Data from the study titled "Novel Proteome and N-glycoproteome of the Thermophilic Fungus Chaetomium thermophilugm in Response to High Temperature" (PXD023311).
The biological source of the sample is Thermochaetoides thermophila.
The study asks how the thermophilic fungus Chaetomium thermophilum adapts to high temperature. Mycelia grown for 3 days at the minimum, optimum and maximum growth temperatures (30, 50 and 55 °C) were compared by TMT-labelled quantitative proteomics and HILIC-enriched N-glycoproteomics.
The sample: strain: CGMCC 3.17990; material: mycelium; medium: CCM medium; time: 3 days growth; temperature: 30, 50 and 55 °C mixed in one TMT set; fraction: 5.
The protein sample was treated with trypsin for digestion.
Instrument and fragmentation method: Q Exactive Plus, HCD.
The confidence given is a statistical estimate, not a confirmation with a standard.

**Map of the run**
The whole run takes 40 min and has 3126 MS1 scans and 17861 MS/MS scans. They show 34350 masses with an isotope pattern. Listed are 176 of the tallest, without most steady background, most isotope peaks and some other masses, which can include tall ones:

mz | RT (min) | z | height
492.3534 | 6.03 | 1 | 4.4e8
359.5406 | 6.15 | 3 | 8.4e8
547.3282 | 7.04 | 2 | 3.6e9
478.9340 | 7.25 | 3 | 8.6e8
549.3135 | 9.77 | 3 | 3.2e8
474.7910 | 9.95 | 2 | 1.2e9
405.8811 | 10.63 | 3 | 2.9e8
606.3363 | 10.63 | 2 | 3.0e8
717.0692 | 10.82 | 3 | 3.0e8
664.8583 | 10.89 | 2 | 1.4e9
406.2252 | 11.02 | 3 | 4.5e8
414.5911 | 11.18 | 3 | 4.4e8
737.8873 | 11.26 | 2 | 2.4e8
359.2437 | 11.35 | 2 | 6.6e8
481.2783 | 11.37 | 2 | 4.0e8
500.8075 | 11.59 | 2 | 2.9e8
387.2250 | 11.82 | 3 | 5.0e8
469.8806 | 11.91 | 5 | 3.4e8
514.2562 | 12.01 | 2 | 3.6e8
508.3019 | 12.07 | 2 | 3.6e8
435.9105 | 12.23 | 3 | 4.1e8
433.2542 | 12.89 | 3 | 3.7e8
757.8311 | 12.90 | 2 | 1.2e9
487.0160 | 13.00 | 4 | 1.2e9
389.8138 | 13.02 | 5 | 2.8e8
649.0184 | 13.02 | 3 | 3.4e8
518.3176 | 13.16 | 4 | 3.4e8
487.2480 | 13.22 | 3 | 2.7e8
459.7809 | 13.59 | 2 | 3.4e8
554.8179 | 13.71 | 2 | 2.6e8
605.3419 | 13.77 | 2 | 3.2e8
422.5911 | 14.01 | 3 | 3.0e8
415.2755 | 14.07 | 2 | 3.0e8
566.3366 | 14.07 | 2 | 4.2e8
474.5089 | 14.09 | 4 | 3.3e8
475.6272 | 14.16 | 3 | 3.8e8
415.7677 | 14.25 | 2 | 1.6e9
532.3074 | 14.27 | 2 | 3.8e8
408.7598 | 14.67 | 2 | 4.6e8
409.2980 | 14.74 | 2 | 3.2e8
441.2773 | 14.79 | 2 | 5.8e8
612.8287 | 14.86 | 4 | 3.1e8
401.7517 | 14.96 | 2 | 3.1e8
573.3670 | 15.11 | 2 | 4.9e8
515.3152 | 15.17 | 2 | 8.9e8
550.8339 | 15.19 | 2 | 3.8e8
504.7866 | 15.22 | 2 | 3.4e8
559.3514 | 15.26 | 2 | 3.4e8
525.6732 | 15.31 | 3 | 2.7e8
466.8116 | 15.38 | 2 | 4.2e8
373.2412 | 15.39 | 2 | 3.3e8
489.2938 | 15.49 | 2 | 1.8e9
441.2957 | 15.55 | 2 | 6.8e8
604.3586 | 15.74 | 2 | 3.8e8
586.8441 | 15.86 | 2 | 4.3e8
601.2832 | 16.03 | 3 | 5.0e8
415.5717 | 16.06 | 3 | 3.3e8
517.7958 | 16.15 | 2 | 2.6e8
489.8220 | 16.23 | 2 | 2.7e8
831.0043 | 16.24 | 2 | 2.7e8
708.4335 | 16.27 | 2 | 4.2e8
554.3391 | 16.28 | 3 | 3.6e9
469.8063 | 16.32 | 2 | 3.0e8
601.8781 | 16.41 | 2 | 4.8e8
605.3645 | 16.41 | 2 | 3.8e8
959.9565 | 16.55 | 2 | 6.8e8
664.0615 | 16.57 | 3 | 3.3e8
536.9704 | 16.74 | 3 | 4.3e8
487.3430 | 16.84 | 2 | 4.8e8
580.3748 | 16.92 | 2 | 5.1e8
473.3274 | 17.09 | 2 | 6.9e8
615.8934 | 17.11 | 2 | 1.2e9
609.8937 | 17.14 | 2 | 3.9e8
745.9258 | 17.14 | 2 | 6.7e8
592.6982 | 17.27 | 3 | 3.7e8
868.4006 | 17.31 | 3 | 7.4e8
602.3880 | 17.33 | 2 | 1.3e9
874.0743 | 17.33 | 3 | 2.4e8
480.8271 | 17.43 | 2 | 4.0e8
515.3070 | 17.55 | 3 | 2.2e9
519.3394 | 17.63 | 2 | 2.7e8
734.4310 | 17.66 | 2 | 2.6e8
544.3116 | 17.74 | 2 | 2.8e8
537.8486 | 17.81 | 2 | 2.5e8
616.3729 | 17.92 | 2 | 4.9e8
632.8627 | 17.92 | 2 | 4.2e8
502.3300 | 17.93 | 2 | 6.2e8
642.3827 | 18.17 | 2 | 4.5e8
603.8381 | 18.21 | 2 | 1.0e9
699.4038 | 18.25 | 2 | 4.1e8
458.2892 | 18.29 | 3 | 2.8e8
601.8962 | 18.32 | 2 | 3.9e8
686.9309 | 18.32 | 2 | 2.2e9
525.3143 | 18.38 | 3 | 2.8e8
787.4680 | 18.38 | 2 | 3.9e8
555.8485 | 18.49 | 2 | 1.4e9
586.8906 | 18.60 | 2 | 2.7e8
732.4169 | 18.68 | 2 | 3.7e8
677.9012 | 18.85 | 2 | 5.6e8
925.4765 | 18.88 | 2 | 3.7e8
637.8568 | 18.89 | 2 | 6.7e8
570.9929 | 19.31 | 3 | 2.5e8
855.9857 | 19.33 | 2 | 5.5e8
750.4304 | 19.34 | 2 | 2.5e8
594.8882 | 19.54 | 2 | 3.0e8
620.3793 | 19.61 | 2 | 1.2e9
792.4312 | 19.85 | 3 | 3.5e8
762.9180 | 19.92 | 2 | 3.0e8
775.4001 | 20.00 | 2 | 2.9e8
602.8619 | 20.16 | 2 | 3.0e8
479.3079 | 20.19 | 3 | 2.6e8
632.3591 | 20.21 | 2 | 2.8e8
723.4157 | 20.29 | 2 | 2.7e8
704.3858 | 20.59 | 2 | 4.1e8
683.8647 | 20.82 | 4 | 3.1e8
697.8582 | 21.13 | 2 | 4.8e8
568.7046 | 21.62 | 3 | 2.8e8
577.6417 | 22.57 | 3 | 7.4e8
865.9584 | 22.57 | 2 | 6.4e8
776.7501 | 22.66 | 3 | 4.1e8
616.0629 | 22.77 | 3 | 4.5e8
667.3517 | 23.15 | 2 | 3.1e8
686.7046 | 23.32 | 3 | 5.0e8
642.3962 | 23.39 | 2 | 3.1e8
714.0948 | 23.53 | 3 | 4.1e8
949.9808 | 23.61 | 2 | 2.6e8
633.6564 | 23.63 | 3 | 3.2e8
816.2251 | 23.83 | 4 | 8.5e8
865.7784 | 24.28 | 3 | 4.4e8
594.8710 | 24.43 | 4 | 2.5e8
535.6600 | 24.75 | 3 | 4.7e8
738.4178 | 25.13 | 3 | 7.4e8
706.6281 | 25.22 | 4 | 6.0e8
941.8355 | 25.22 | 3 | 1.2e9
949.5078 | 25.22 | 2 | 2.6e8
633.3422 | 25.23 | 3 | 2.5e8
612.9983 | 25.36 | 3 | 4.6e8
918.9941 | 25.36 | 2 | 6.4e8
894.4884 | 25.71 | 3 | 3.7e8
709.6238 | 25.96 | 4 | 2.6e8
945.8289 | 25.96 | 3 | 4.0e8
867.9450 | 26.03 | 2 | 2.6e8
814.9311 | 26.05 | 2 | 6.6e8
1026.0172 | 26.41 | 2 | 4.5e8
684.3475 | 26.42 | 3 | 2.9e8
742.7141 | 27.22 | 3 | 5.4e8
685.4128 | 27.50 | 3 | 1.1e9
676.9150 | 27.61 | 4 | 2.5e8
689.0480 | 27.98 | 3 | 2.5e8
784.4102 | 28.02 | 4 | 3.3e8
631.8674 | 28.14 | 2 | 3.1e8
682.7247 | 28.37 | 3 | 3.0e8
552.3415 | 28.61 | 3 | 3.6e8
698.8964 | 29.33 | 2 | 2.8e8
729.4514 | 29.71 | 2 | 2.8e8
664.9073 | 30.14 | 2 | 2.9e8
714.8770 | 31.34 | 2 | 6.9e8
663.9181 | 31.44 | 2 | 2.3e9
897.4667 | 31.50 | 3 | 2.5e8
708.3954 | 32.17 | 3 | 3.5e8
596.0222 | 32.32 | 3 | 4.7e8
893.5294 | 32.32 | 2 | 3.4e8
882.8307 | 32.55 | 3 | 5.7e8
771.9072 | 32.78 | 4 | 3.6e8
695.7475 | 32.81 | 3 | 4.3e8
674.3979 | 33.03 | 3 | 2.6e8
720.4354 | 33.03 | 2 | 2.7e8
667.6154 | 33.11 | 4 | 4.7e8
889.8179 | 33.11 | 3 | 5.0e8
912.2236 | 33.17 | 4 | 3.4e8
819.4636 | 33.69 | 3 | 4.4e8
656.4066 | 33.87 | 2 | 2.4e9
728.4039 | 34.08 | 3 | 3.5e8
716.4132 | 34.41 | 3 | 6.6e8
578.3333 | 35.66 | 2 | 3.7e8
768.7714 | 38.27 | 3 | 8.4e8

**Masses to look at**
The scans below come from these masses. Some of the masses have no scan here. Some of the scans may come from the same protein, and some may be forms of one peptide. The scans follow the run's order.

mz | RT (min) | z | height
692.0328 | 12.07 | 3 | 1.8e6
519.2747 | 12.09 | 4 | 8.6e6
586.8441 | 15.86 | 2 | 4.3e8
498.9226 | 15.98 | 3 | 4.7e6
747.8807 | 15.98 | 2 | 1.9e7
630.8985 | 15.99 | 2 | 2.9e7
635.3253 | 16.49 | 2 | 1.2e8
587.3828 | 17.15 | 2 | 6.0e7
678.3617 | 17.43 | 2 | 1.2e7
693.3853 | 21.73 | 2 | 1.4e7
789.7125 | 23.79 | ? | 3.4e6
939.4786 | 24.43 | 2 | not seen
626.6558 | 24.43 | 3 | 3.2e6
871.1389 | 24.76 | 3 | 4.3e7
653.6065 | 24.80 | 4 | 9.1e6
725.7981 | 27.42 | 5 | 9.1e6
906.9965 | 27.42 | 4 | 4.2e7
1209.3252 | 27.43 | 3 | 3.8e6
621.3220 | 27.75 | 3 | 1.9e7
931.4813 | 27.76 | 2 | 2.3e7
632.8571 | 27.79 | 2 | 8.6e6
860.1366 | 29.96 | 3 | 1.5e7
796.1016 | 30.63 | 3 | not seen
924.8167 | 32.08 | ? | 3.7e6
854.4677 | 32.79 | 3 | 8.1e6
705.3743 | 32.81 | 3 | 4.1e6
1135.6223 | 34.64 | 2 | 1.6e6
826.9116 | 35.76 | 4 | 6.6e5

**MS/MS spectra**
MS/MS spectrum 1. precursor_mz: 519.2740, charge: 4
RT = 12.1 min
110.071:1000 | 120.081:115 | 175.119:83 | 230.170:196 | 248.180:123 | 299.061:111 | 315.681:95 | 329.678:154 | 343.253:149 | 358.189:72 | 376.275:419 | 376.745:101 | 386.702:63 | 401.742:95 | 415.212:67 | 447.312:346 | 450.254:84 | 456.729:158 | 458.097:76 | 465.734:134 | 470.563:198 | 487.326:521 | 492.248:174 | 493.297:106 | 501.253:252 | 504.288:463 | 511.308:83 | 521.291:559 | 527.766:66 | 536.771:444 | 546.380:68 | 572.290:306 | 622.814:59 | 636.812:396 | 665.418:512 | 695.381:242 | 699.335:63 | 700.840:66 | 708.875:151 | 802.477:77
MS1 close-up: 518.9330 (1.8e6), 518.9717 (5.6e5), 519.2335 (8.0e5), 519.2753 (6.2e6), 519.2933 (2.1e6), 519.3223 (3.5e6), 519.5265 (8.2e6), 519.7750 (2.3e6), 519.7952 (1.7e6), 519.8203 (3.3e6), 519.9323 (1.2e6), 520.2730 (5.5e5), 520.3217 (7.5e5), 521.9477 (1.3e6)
Best candidate: [+229.1629]-YGAHGGGTAAAEHFAAK[+229.1629]
Confidence: 99%
Source protein: Zn(2)-C6 fungal-type domain-containing protein (CTHT_0031690, G0S4N9, Chaetomium thermophilum)
Peak labels:
110.071: Imm-H
120.081: Imm-F
230.170: whole tag
329.678: b4++
358.189: b5++
376.275: y1
386.702: b6++
401.742: y5++
415.212: b7++
447.312: y2
450.254: b2
456.729: b8-H2O++
465.734: b8++
470.563: b13+++
492.248: b9-H2O++
493.297: a3
501.253: b9++
521.291: b3
527.766: b10-H2O++
536.771: b10++
572.290: b11++
636.812: b12++
665.418: y4
708.875: y13++
802.477: y5

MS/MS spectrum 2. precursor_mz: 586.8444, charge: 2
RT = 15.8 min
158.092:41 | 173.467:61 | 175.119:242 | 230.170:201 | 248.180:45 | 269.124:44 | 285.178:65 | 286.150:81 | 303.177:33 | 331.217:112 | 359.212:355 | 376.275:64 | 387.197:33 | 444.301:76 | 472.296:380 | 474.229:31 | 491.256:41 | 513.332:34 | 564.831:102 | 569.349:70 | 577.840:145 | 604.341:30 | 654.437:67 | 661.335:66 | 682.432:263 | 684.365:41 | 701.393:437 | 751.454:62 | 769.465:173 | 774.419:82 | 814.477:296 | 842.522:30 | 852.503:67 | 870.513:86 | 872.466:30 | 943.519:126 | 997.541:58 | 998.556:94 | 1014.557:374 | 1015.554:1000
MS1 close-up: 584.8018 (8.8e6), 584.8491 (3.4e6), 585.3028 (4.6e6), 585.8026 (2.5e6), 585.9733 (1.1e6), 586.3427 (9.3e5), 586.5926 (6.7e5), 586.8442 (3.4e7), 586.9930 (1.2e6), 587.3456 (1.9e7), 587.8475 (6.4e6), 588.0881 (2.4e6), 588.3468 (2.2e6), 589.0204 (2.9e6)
Best candidate: [+229.1629]-ELPISTQR
Confidence: 99%
Source protein: Putative nitroreductase family protein (CTHT_0068060, G0SGZ0, Chaetomium thermophilum)
Peak labels:
158.092: y1-NH3
175.119: y1
230.170: whole tag
286.150: y2-NH3
303.177: y2
331.217: a1
359.212: b1
387.197: y3-NH3
444.301: a2
472.296: b2
474.229: y4-NH3
491.256: y4
569.349: b3
577.840: prec-H2O++
604.341: y5
654.437: a4
682.432: b4
684.365: y6-NH3
701.393: y6
751.454: b5-H2O
769.465: b5
814.477: y7
842.522: a6
852.503: b6-H2O
870.513: b6

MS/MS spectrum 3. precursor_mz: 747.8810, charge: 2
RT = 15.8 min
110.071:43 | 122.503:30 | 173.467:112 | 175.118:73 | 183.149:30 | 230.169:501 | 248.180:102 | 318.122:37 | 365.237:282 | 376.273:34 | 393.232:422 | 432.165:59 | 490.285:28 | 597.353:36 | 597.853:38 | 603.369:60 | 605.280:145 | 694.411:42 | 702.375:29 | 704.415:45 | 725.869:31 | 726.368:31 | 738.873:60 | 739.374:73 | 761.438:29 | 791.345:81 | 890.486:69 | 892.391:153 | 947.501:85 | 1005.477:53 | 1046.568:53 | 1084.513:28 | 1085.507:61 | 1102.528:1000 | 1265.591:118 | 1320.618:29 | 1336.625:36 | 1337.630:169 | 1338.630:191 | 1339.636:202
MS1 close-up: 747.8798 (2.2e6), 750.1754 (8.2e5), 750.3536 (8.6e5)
Best candidate: [+229.1629]-YPITGEGVNC[+57.0215]R
Confidence: 99%
Source protein: SH3b domain-containing protein (CTHT_0064900, G0SG36, Chaetomium thermophilum)
Peak labels:
175.118: y1
230.169: whole tag
318.122: y2-NH3
365.237: a1
393.232: b1
432.165: y3-NH3
490.285: b2
603.369: b3
605.280: y5
704.415: b4
738.873: prec-H2O++
739.374: prec-NH3++
761.438: b5
791.345: y7
890.486: b6
892.391: y8
947.501: b7
1005.477: y9
1046.568: b8
1084.513: y10-H2O
1085.507: y10-NH3
1102.528: y10

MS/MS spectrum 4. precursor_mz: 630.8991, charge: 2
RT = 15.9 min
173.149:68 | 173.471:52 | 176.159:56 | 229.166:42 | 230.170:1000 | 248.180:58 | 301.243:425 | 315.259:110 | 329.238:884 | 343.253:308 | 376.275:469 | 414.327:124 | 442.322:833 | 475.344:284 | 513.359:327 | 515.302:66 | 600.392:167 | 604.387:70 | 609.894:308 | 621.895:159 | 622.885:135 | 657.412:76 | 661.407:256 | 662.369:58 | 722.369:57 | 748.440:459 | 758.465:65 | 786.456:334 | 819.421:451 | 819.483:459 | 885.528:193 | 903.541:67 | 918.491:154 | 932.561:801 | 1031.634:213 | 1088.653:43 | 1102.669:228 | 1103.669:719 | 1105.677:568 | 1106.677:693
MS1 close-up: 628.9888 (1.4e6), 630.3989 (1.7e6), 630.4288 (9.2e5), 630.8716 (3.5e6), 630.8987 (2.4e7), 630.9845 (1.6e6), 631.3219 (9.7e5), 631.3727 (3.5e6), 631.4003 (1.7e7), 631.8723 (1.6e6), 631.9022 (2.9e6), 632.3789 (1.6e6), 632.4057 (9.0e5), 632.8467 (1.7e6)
Best candidate: [+229.1629]-VIASGEVK[+229.1629]
Confidence: 99%
Source protein: DUF7918 domain-containing protein (CTHT_0042800, G0SAM4, Chaetomium thermophilum)
Peak labels:
230.170: whole tag
301.243: a1
329.238: b1
376.275: y1
414.327: a2
442.322: b2
475.344: y2
513.359: b3
600.392: b4
604.387: y3
621.895: prec-H2O++
657.412: b5
661.407: y4
748.440: y5
758.465: a6
786.456: b6
819.483: y6
885.528: b7
932.561: y7

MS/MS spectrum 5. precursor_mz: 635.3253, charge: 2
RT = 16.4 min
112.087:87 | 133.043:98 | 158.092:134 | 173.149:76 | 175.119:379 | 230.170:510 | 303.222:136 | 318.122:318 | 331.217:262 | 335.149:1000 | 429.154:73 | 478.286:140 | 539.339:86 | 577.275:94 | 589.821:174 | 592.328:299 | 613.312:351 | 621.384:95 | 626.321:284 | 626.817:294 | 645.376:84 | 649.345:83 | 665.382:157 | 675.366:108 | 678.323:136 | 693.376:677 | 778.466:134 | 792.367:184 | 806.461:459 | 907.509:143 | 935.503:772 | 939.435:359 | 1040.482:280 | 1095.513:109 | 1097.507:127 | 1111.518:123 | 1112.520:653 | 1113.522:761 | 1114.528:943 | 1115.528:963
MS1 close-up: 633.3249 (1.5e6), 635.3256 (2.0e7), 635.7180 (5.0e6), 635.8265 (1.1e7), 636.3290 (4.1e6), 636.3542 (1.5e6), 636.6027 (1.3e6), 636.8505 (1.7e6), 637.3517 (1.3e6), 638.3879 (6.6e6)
Best candidate: [+229.1629]-TFNTLEC[+57.0215]R
Confidence: 99%
Source protein: SH3b domain-containing protein (CTHT_0064900, G0SG36, Chaetomium thermophilum)
Peak labels:
112.087: Imm-R-NH3
133.043: Imm-C(cam)
158.092: y1-NH3
175.119: y1
230.170: whole tag
303.222: a1
318.122: y2-NH3
331.217: b1
335.149: y2
478.286: b2
577.275: y4
592.328: b3
626.321: prec-H2O++
626.817: prec-NH3++
665.382: a4
675.366: b4-H2O
678.323: y5
693.376: b4
778.466: a5
792.367: y6
806.461: b5
907.509: a6
935.503: b6
939.435: y7

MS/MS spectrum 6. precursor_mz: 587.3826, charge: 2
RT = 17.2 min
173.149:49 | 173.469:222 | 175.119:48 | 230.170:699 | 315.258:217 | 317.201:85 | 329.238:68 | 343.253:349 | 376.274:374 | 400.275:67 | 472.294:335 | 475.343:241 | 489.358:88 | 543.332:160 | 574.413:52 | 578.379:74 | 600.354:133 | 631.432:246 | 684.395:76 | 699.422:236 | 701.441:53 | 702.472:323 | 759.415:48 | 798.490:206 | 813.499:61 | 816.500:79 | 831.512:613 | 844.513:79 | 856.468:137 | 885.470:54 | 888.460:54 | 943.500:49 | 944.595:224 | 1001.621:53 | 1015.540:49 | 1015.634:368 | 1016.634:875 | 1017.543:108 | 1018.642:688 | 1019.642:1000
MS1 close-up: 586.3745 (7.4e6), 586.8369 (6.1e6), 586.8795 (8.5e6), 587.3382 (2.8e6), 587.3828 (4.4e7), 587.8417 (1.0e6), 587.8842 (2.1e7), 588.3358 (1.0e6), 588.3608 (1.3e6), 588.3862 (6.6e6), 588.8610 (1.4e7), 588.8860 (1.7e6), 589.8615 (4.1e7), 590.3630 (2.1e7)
Best candidate: [+229.1629]-IEAGVVK[+229.1629]
Confidence: 99%
Source protein: Elongation factor 1-alpha (CTHT_0042620, G0SAK6, Chaetomium thermophilum)
Peak labels:
230.170: whole tag
315.258: a1
343.253: b1
376.274: y1
472.294: b2
475.343: y2
543.332: b3
574.413: y3
578.379: prec-H2O++
600.354: b4
631.432: y4
699.422: b5
702.472: y5
798.490: b6
813.499: y6-H2O
831.512: y6

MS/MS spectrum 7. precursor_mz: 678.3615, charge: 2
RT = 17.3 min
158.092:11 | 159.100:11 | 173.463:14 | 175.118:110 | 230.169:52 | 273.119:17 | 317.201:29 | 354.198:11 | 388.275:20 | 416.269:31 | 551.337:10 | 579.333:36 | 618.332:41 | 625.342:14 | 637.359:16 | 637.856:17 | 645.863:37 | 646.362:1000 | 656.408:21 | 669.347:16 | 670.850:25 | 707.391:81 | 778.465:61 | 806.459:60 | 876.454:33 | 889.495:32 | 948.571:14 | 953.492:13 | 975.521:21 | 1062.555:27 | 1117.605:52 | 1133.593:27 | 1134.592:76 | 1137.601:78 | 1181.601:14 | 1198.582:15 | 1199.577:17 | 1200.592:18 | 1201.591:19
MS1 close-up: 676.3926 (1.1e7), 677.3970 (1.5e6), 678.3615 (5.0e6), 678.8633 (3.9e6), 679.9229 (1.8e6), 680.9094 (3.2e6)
Best candidate: [+229.1629]-SVYQVM[+15.9949]IDR
Confidence: 99%
Source protein: alpha-amylase (CTHT_0020660, G0S3D9, Chaetomium thermophilum)
Peak labels:
158.092: y1-NH3
175.118: y1
230.169: whole tag
273.119: y2-NH3
317.201: b1
388.275: a2
416.269: b2
551.337: a3
579.333: b3
646.362: prec-CH4SO++
707.391: b4
778.465: a5
806.459: b5
876.454: y7-CH4SO
889.495: b6-CH4SO
953.492: b6
975.521: y8-CH4SO
1117.605: b8-CH4SO
1181.601: b8

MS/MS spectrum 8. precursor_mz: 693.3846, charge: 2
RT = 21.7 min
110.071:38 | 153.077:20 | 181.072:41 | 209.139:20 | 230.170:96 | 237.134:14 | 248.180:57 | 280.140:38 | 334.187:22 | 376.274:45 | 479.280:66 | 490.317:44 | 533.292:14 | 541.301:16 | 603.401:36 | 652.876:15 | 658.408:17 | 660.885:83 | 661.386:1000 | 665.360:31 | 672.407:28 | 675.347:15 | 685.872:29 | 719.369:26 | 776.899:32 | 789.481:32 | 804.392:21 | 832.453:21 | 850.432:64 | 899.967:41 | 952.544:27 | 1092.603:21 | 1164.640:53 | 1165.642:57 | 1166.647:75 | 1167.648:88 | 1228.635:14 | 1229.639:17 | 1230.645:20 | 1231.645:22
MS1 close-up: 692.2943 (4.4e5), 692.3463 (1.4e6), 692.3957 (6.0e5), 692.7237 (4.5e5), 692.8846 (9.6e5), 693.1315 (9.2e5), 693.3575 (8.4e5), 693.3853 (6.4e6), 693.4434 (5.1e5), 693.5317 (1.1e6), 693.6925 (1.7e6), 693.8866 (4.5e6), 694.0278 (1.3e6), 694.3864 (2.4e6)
Best candidate: [+229.1629]-GM[+15.9949]YWINK[+229.1629]
Confidence: 90%
Source protein: SH3b domain-containing protein (CTHT_0064900, G0SG36, Chaetomium thermophilum)
Peak labels:
230.170: whole tag
376.274: y1
490.317: y2
533.292: b3-CH4SO
603.401: y3
661.386: prec-CH4SO++
719.369: b4-CH4SO
789.481: y4
832.453: b5-CH4SO
952.544: y5

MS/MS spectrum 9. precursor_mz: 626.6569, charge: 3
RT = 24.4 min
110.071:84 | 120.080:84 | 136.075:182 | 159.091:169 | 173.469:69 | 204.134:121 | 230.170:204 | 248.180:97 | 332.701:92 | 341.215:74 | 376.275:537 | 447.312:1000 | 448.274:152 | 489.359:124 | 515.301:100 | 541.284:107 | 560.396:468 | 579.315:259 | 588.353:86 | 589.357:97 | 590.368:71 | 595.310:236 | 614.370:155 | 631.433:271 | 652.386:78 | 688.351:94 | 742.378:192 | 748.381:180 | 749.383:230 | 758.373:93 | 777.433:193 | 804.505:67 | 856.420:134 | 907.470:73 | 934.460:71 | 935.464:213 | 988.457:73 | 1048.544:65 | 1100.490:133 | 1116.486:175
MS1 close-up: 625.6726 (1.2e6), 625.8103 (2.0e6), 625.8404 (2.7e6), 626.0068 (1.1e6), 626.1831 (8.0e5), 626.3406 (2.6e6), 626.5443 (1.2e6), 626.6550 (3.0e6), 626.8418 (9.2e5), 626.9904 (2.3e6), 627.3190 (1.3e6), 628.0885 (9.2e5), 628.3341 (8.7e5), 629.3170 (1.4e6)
Best candidate: [+229.1629]-FAMYNEDM[+15.9949]AIAK[+229.1629]
Confidence: 95%
Source protein: alpha-amylase (CTHT_0020660, G0S3D9, Chaetomium thermophilum)
Peak labels:
120.080: Imm-F
136.075: Imm-Y
230.170: whole tag
376.275: y1
447.312: y2
448.274: b2
560.396: y3
579.315: b3
631.433: y4
742.378: b4
856.420: b5
1100.490: b7
Likely also present: [+229.1629]-LGDVYINDAFGTAHR/3 at m/z 626.66, with b3 515.301, y5 541.284, b4 614.370, y6 688.351, b5 777.433, y9 988.457

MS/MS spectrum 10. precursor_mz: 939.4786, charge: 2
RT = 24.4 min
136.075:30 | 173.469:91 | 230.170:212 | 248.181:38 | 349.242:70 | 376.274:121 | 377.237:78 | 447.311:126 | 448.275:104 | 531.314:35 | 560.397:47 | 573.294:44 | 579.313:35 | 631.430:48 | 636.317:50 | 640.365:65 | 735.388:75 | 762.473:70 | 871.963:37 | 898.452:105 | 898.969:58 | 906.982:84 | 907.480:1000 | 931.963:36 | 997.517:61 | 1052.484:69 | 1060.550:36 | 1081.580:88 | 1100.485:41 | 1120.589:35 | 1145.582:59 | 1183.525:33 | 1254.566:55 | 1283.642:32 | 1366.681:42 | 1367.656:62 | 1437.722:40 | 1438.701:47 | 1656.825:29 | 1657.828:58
The same neutral mass as scan 9, at another charge and at about the same time. A modification may sit on another residue here, which would move the fragments between the two sites. The peaks in common include scan 9's b2, y1, y2, y3 and y4.
Best candidate: [+229.1629]-FAM[+15.9949]YNEDMAIAK[+229.1629]
Confidence: 90%
Not ruled out: [+229.1629]-FAMYNEDM[+15.9949]AIAK[+229.1629] 10%
Source protein: alpha-amylase (CTHT_0020660, G0S3D9, Chaetomium thermophilum)
Peak labels (first sequence):
136.075: Imm-Y
230.170: whole tag
349.242: a1
376.274: y1
377.237: b1
447.311: y2
448.275: b2
531.314: b3-CH4SO
560.397: y3
631.430: y4
762.473: y5
907.480: prec-CH4SO++
1052.484: b7-CH4SO
1120.589: y8
1183.525: b8-CH4SO
1254.566: b9-CH4SO
1283.642: y9
1366.681: y10-CH4SO
1437.722: y11-CH4SO

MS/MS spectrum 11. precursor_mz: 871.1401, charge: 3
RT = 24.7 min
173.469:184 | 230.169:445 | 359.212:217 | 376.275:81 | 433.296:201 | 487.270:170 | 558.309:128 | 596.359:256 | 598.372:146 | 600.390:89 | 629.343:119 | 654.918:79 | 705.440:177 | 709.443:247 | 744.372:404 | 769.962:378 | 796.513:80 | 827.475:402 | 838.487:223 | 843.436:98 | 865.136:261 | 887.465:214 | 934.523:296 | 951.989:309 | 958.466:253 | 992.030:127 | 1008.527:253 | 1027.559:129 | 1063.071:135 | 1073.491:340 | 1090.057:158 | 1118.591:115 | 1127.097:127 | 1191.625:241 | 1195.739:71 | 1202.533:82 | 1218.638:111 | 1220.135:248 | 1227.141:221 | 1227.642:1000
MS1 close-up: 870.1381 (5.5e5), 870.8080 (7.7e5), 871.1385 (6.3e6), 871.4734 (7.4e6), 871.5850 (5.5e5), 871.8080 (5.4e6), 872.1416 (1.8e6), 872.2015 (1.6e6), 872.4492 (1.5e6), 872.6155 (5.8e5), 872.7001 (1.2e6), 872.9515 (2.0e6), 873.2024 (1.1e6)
Best candidate: [+229.1629]-EQAADVDDETLK[+229.1629]ELYGK[+229.1629]
Confidence: 99%
Source protein: Elongation factor 1-alpha (CTHT_0042620, G0SAK6, Chaetomium thermophilum)
Peak labels:
230.169: whole tag
359.212: b1
376.275: y1
433.296: y2
487.270: b2
558.309: b3
596.359: y3
598.372: y6++
600.390: LK[+229.1629]E internal
629.343: b4
654.918: y7++
705.440: y8++
709.443: y4
744.372: b5
769.962: y9++
827.475: y10++
838.487: y5
843.436: b6
865.136: prec-H2O+++
887.465: b12++
934.523: y12++
951.989: b13++
958.466: b7
992.030: y13++
1008.527: b14++
1027.559: y14++
1063.071: y15++
1073.491: b8
1090.057: b15++
1127.097: y16++
1195.739: y6
1202.533: b9

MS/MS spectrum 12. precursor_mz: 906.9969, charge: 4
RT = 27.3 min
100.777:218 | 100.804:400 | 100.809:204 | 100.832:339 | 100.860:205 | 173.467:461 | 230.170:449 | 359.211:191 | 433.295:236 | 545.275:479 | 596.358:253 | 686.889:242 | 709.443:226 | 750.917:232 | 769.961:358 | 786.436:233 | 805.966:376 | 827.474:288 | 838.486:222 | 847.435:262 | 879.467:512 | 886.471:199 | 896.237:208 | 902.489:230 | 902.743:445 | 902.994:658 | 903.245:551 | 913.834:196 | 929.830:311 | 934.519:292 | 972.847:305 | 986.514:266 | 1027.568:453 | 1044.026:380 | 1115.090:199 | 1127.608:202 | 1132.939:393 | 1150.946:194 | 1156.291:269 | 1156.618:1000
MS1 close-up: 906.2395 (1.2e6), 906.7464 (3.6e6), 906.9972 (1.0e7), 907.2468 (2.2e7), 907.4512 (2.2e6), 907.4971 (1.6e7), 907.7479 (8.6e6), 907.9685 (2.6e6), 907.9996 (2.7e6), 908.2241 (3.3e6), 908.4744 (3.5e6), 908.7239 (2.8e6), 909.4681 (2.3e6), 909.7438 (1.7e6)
Compared with scan 11, this peptide measures about 1013.56 Da heavier. The peaks in common include scan 11's b1, y2, y3, y4, y5, y9++, y10++ and y12++.
Best candidate: [+229.1629]-EADIVEK[+229.1629]EQAADVDDETLK[+229.1629]ELYGK[+229.1629]
Confidence: 99%
Source protein: Elongation factor 1-alpha (CTHT_0042620, G0SAK6, Chaetomium thermophilum)
Peak labels:
230.170: whole tag
359.211: b1
433.295: y2
545.275: b3
596.358: y3
686.889: b8++
709.443: y4
750.917: b9++
769.961: y9++
786.436: b10++
827.474: y10++
838.486: y5
879.467: b12++
886.471: b6
902.489: prec-H2O++++
902.743: prec-NH3++++
902.994: prec-NH3++++ isotope
903.245: prec-NH3++++ 2nd isotope
913.834: y18+++
929.830: b19+++
934.519: y12++
972.847: b20+++
986.514: b14++
1044.026: b15++

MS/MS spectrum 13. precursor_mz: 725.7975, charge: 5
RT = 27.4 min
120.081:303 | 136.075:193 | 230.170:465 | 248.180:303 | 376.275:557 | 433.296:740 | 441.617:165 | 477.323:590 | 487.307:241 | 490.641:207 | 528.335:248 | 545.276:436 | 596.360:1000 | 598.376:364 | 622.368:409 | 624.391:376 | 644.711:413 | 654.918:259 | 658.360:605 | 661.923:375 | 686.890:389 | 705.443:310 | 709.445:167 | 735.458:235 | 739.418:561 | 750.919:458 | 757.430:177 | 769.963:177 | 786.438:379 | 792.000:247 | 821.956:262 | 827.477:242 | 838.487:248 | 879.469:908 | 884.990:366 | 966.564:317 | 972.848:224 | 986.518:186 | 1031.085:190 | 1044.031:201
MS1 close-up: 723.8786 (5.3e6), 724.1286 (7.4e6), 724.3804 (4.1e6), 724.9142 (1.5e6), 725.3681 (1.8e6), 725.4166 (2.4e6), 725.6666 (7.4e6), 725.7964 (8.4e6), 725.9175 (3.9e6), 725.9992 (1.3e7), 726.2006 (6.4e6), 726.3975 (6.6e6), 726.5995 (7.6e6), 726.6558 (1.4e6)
Same neutral mass as scan 12, at another charge and at about the same time. The peaks in common include scan 12's b15++, b20+++, y2, y3, y4, y5, y9++ and y10++.
Best candidate: [+229.1629]-EADIVEK[+229.1629]EQAADVDDETLK[+229.1629]ELYGK[+229.1629]
Confidence: 99%
Source protein: Elongation factor 1-alpha (CTHT_0042620, G0SAK6, Chaetomium thermophilum)
Peak labels:
136.075: Imm-Y
230.170: whole tag
376.275: y1
433.296: y2
487.307: EK[+229.1629] internal
545.276: b3
596.360: y3
598.376: y6++
622.368: b7++
654.918: y7++
658.360: b4
686.890: b8++
705.443: y8++
709.445: y4
739.418: b5-H2O
750.919: b9++
757.430: b5
769.963: y9++
786.438: b10++
821.956: b11++
827.477: y10++
838.487: y5
879.469: b12++
884.990: y11++
972.848: b20+++
986.518: b14++
1044.031: b15++

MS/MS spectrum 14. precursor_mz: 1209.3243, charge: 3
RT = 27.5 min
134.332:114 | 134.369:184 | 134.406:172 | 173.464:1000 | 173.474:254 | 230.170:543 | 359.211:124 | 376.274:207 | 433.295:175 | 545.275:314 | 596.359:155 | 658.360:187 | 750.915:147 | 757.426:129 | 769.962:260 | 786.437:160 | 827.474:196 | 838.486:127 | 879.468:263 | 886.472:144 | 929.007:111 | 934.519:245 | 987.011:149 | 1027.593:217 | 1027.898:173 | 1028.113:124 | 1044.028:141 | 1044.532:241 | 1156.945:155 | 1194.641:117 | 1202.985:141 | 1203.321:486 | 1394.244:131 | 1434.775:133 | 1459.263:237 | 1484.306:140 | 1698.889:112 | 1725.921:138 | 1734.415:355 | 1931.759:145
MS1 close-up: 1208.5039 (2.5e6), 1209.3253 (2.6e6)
Best candidate: [+229.1629]-EADIVEK[+229.1629]EQAADVDDETLK[+229.1629]ELYGK[+229.1629] picked at isotope +1
Confidence: 99%
Source protein: Elongation factor 1-alpha (CTHT_0042620, G0SAK6, Chaetomium thermophilum)
Peak labels:
230.170: whole tag
359.211: b1
376.274: y1
433.295: y2
545.275: b3
596.359: y3
658.360: b4
750.915: b9++
757.426: b5
769.962: y9++
786.437: b10++
827.474: y10++
838.486: y5
879.468: b12++
886.472: b6
929.007: b13++
934.519: y12++
1044.028: b15++
1044.532: b15++ isotope
1202.985: prec-H2O+++
1203.321: prec-NH3+++
1394.244: b19++
1434.775: y19++
1484.306: y20++

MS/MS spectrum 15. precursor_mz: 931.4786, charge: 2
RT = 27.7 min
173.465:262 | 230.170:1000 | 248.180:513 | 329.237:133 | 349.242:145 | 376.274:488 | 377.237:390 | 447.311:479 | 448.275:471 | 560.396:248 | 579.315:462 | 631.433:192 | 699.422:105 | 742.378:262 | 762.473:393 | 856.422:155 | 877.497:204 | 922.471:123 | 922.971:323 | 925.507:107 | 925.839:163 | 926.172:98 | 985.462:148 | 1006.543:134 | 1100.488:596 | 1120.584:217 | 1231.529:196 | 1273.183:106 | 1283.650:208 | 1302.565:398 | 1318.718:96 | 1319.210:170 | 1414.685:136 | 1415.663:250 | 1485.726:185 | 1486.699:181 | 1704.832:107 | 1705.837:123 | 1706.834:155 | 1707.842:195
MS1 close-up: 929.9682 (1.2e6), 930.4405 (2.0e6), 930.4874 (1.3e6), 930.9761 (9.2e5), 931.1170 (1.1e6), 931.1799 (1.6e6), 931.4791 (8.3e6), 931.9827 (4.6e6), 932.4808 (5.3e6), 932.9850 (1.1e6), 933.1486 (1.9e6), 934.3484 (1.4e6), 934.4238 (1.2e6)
Against scan 10, this peptide measures about 16.00 Da lighter. Shared peaks include scan 10's b2, y1, y2, y3, y4, y5, y8 and y9.
Best candidate: [+229.1629]-FAMYNEDMAIAK[+229.1629]
Confidence: 99%
Source protein: alpha-amylase (CTHT_0020660, G0S3D9, Chaetomium thermophilum)
Peak labels:
230.170: whole tag
349.242: a1
376.274: y1
377.237: b1
447.311: y2
448.275: b2
560.396: y3
579.315: b3
631.433: y4
742.378: b4
762.473: y5
856.422: b5
877.497: y6
922.471: prec-H2O++
922.971: prec-NH3++
985.462: b6
1006.543: y7
1100.488: b7
1120.584: y8
1231.529: b8
1283.650: y9
1302.565: b9
1414.685: y10
1415.663: b10
1485.726: y11
1486.699: b11

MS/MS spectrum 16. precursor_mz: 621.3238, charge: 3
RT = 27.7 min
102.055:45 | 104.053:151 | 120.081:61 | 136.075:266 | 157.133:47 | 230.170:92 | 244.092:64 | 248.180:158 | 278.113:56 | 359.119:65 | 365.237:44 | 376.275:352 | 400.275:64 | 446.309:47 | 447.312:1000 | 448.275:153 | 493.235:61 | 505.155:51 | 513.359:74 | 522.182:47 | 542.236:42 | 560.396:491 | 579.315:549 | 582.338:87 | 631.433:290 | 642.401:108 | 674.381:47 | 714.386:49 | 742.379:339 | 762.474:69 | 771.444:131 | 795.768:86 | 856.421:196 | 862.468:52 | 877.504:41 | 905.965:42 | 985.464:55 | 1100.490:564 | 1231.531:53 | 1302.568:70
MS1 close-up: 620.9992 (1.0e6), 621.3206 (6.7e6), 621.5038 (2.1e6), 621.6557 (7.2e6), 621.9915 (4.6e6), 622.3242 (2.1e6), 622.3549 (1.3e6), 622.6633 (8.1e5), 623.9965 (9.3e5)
Same neutral mass as scan 15, at another charge and at about the same time. Shared peaks include scan 15's b8, b9, y1, y2, y3, y4, y5 and y6.
Best candidate: [+229.1629]-FAMYNEDMAIAK[+229.1629]
Confidence: 99%
Source protein: alpha-amylase (CTHT_0020660, G0S3D9, Chaetomium thermophilum)
Peak labels:
102.055: Imm-E
104.053: Imm-M
120.081: Imm-F
136.075: Imm-Y
230.170: whole tag
244.092: NE internal
278.113: YN internal
359.119: NED internal
376.275: y1
447.312: y2
448.275: b2
522.182: YNED internal
560.396: y3
579.315: b3
631.433: y4
714.386: a4
742.379: b4
762.474: y5
856.421: b5
877.504: y6
985.464: b6
1100.490: b7
1231.531: b8
1302.568: b9

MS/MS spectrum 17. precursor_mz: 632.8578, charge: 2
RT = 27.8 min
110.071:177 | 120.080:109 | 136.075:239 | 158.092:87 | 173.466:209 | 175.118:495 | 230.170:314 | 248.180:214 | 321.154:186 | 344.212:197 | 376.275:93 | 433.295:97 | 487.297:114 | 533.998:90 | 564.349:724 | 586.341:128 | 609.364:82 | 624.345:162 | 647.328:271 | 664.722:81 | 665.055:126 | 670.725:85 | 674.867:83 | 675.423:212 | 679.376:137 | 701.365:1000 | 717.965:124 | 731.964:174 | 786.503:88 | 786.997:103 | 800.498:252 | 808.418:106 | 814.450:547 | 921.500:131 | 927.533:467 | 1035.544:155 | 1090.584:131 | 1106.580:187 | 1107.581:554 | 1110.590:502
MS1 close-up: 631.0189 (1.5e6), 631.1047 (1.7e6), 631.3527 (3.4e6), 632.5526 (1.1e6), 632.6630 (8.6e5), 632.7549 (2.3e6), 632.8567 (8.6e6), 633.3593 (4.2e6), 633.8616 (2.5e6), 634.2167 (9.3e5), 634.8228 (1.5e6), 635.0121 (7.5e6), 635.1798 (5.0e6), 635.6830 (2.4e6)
Best candidate: [+229.1629]-NIEDLLYR
Confidence: 99%
Source protein: Protein transport protein SEC22 (CTHT_0028250, G0S7I4, Chaetomium thermophilum)
Peak labels:
136.075: Imm-Y
158.092: y1-NH3
175.118: y1
230.170: whole tag
321.154: y2-NH3
344.212: b1
564.349: y4
586.341: b3
624.345: prec-NH3++
679.376: y5
701.365: b4
808.418: y6
814.450: b5
921.500: y7
927.533: b6

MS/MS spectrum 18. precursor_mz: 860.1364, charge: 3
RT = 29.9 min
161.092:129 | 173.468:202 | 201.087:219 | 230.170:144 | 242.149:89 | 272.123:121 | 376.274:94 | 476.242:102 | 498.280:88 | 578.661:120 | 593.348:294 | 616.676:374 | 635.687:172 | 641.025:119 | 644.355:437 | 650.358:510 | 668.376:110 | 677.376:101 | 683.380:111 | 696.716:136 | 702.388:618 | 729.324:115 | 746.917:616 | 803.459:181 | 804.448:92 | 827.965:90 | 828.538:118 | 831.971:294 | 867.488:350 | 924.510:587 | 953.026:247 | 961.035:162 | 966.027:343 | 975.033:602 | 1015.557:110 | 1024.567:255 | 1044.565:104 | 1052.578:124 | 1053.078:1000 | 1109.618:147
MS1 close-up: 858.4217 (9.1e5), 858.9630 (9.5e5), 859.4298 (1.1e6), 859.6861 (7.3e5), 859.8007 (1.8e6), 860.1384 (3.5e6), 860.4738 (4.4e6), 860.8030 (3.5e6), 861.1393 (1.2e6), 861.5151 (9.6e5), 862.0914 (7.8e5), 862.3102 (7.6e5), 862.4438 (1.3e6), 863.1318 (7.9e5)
Best candidate: [+229.1629]-TYVPNM[+15.9949]IGGASQADVGILVISAR picked at isotope +1
Confidence: 60%
Source protein: Elongation factor 1-alpha (CTHT_0042620, G0SAK6, Chaetomium thermophilum), if the peptide is right
Peak labels:
230.170: whole tag
593.348: b3
804.448: b5
828.538: y8

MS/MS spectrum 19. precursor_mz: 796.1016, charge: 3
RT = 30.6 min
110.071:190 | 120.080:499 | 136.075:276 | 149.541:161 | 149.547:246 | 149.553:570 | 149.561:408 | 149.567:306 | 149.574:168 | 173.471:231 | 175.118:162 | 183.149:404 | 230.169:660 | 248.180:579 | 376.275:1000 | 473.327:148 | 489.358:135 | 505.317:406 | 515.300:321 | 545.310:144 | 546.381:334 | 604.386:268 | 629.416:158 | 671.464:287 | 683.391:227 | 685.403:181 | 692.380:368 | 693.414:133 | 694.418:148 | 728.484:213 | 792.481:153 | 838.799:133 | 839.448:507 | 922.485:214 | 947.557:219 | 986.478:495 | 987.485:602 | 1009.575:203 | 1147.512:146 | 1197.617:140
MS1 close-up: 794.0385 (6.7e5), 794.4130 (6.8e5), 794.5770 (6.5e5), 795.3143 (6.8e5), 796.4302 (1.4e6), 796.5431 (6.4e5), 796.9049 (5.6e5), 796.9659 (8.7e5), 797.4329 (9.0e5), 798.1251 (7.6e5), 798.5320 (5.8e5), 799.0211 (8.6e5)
Best candidate: [+229.1629]-TDVFFM[+15.9949]PIAAQQVM[+15.9949]GIK[+229.1629]
Confidence: 99%
Source protein: Elongation factor 1-alpha (CTHT_0042620, G0SAK6, Chaetomium thermophilum)
Peak labels:
120.080: Imm-F
230.169: whole tag
376.275: y1
489.358: y2
545.310: b3
546.381: y3
629.416: y4-CH4SO
692.380: b4
693.414: y4
728.484: y5-CH4SO
792.481: y5
839.448: b5
922.485: b6-CH4SO
986.478: b6
987.485: b6 isotope

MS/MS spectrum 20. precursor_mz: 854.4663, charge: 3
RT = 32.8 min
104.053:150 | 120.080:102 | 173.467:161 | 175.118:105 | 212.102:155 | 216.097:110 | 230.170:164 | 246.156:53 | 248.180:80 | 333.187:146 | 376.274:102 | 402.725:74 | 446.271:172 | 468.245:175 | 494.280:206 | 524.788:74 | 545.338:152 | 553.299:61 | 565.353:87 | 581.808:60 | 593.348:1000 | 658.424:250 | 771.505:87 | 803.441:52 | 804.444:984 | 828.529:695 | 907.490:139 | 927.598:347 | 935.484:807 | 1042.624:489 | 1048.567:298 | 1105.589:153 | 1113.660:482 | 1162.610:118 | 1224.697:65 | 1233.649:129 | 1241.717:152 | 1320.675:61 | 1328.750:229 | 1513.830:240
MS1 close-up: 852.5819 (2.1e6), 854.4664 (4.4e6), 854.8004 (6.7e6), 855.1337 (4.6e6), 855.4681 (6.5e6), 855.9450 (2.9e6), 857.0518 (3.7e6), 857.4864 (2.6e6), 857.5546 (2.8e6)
Best candidate: [+229.1629]-TYVPNMIGGASQADVGILVISAR
Confidence: 99%
Source protein: Elongation factor 1-alpha (CTHT_0042620, G0SAK6, Chaetomium thermophilum)
Peak labels:
104.053: Imm-M
175.118: y1
212.102: PN internal
216.097: SQ internal
230.170: whole tag
246.156: y2
333.187: y3
446.271: y4
494.280: b2
545.338: y5
565.353: a3
593.348: b3
658.424: y6
771.505: y7
804.444: b5
828.529: y8
907.490: a6
927.598: y9
935.484: b6
1042.624: y10
1048.567: b7
1105.589: b8
1113.660: y11
1162.610: b9
1224.697: y12-NH3
1233.649: b10
1241.717: y12
1320.675: b11
1328.750: y13
1513.830: y16

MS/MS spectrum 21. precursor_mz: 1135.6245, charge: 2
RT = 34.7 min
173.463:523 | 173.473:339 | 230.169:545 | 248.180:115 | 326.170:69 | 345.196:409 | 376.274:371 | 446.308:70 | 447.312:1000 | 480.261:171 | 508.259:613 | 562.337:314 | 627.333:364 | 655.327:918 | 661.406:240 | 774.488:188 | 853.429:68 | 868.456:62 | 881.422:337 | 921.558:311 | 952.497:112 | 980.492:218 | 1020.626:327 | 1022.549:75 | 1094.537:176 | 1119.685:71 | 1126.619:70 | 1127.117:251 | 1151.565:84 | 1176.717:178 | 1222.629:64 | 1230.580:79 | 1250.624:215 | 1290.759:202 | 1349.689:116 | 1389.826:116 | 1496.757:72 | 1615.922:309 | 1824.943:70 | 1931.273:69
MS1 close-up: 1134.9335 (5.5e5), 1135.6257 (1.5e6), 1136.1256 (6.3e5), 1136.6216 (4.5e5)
Best candidate: [+229.1629]-DYFPEVNGVVFLVDAK[+229.1629]
Confidence: 99%
Source protein: Small COPII coat GTPase SAR1 (CTHT_0024190, G0S5B2, Chaetomium thermophilum)
Peak labels:
230.169: whole tag
326.170: PEV internal
345.196: b1
376.274: y1
447.312: y2
480.261: a2
508.259: b2
562.337: y3
627.333: a3
655.327: b3
661.406: y4
774.488: y5
853.429: a5
881.422: b5
921.558: y6
952.497: a6
980.492: b6
1020.626: y7
1094.537: b7
1119.685: y8
1126.619: prec-H2O++
1127.117: prec-NH3++
1176.717: y9
1222.629: a9
1250.624: b9
1290.759: y10
1349.689: b10
1389.826: y11
1496.757: b11
1615.922: y13

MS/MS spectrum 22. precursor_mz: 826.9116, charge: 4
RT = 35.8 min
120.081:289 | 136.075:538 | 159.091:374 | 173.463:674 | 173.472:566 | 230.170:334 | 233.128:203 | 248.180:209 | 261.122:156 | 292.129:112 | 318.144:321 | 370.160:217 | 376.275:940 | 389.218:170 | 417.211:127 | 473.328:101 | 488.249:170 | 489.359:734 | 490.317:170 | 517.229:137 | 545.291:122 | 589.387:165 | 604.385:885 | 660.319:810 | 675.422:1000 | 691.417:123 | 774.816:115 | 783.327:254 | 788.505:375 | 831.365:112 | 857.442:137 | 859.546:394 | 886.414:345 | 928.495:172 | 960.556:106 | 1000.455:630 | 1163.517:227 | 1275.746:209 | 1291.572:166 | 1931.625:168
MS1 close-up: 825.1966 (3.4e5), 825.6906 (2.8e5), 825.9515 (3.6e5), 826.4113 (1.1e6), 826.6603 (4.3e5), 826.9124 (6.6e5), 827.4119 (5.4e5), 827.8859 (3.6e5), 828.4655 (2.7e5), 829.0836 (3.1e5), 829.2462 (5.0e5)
Best candidate: [+229.1629]-WEDPENYQNC[+57.0215]WLYPYGVALADLK[+229.1629] picked at isotope +2
Confidence: 99%
Source protein: alpha-amylase (CTHT_0020660, G0S3D9, Chaetomium thermophilum)
Peak labels:
136.075: Imm-Y
159.091: Imm-W
230.170: whole tag
233.128: YP-CO internal
261.122: YP internal
292.129: YQ internal
318.144: PYG internal
376.275: y1
417.211: PYGV internal
488.249: PYGVA internal
489.359: y2
545.291: b2
604.385: y3
660.319: b3
675.422: y4
788.505: y5
859.546: y6
886.414: b5
1000.455: b6
1163.517: b7
1275.746: y10
1291.572: b8

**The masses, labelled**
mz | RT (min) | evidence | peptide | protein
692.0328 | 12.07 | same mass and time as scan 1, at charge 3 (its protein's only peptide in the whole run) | [+229.1629]-YGAHGGGTAAAEHFAAK[+229.1629] | Zn(2)-C6 fungal-type domain-containing protein (G0S4N9) (rests on one peptide)
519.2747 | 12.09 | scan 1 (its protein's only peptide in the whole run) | [+229.1629]-YGAHGGGTAAAEHFAAK[+229.1629] | Zn(2)-C6 fungal-type domain-containing protein (G0S4N9) (rests on one peptide)
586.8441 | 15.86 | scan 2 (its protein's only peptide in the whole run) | [+229.1629]-ELPISTQR | Putative nitroreductase family protein (G0SGZ0) (rests on one peptide)
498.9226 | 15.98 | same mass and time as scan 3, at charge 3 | [+229.1629]-YPITGEGVNC[+57.0215]R | SH3b domain-containing protein (G0SG36)
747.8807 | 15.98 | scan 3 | [+229.1629]-YPITGEGVNC[+57.0215]R | SH3b domain-containing protein (G0SG36)
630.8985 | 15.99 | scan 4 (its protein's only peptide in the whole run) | [+229.1629]-VIASGEVK[+229.1629] | DUF7918 domain-containing protein (G0SAM4) (rests on one peptide)
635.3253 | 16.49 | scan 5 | [+229.1629]-TFNTLEC[+57.0215]R | SH3b domain-containing protein (G0SG36)
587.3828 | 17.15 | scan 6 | [+229.1629]-IEAGVVK[+229.1629] | Elongation factor 1-alpha (G0SAK6)
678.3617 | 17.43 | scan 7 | [+229.1629]-SVYQVM[+15.9949]IDR | alpha-amylase (G0S3D9)
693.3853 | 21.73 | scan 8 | [+229.1629]-GM[+15.9949]YWINK[+229.1629] | SH3b domain-containing protein (G0SG36)
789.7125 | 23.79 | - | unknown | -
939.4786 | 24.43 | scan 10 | [+229.1629]-FAM[+15.9949]YNEDMAIAK[+229.1629] (site uncertain) | alpha-amylase (G0S3D9)
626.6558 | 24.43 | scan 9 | [+229.1629]-FAMYNEDM[+15.9949]AIAK[+229.1629] | alpha-amylase (G0S3D9)
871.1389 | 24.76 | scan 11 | [+229.1629]-EQAADVDDETLK[+229.1629]ELYGK[+229.1629] | Elongation factor 1-alpha (G0SAK6)
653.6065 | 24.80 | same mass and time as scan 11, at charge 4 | [+229.1629]-EQAADVDDETLK[+229.1629]ELYGK[+229.1629] | Elongation factor 1-alpha (G0SAK6)
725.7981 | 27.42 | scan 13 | [+229.1629]-EADIVEK[+229.1629]EQAADVDDETLK[+229.1629]ELYGK[+229.1629] | Elongation factor 1-alpha (G0SAK6)
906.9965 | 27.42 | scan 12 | [+229.1629]-EADIVEK[+229.1629]EQAADVDDETLK[+229.1629]ELYGK[+229.1629] | Elongation factor 1-alpha (G0SAK6)
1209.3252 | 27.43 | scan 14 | [+229.1629]-EADIVEK[+229.1629]EQAADVDDETLK[+229.1629]ELYGK[+229.1629] picked at isotope +1 | Elongation factor 1-alpha (G0SAK6)
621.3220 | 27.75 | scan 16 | [+229.1629]-FAMYNEDMAIAK[+229.1629] | alpha-amylase (G0S3D9)
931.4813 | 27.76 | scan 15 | [+229.1629]-FAMYNEDMAIAK[+229.1629] | alpha-amylase (G0S3D9)
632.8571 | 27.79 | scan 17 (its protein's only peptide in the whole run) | [+229.1629]-NIEDLLYR | Protein transport protein SEC22 (G0S7I4) (rests on one peptide)
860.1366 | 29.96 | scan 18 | [+229.1629]-TYVPNM[+15.9949]IGGASQADVGILVISAR picked at isotope +1 (uncertain) | Elongation factor 1-alpha (G0SAK6), if the peptide is right
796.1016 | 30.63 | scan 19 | [+229.1629]-TDVFFM[+15.9949]PIAAQQVM[+15.9949]GIK[+229.1629] | Elongation factor 1-alpha (G0SAK6)
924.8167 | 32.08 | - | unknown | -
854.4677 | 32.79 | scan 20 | [+229.1629]-TYVPNMIGGASQADVGILVISAR | Elongation factor 1-alpha (G0SAK6)
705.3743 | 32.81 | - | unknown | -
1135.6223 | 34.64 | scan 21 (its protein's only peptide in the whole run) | [+229.1629]-DYFPEVNGVVFLVDAK[+229.1629] | Small COPII coat GTPase SAR1 (G0S5B2) (rests on one peptide)
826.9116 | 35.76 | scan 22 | [+229.1629]-WEDPENYQNC[+57.0215]WLYPYGVALADLK[+229.1629] picked at isotope +2 | alpha-amylase (G0S3D9)

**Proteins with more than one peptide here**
- Scans 3, 5 and 8: 3 peptides of SH3b domain-containing protein (CTHT_0064900, G0SG36, Chaetomium thermophilum). These scans cover residues 20-30, 121-127 and 214-221 of its 253 residues.
- Scans 6, 11, 12, 13, 14, 19 and 20: 5 peptides of Elongation factor 1-alpha (CTHT_0042620, G0SAK6, Chaetomium thermophilum). These scans cover residues 264-287, 379-401, 469-485 and 538-544 of its 718 residues. Scan 18 may belong here too.
- Scans 7, 9, 10, 15, 16 and 22: 3 peptides of alpha-amylase (CTHT_0020660, G0S3D9, Chaetomium thermophilum). These scans cover residues 32-40, 178-200 and 324-335 of its 533 residues.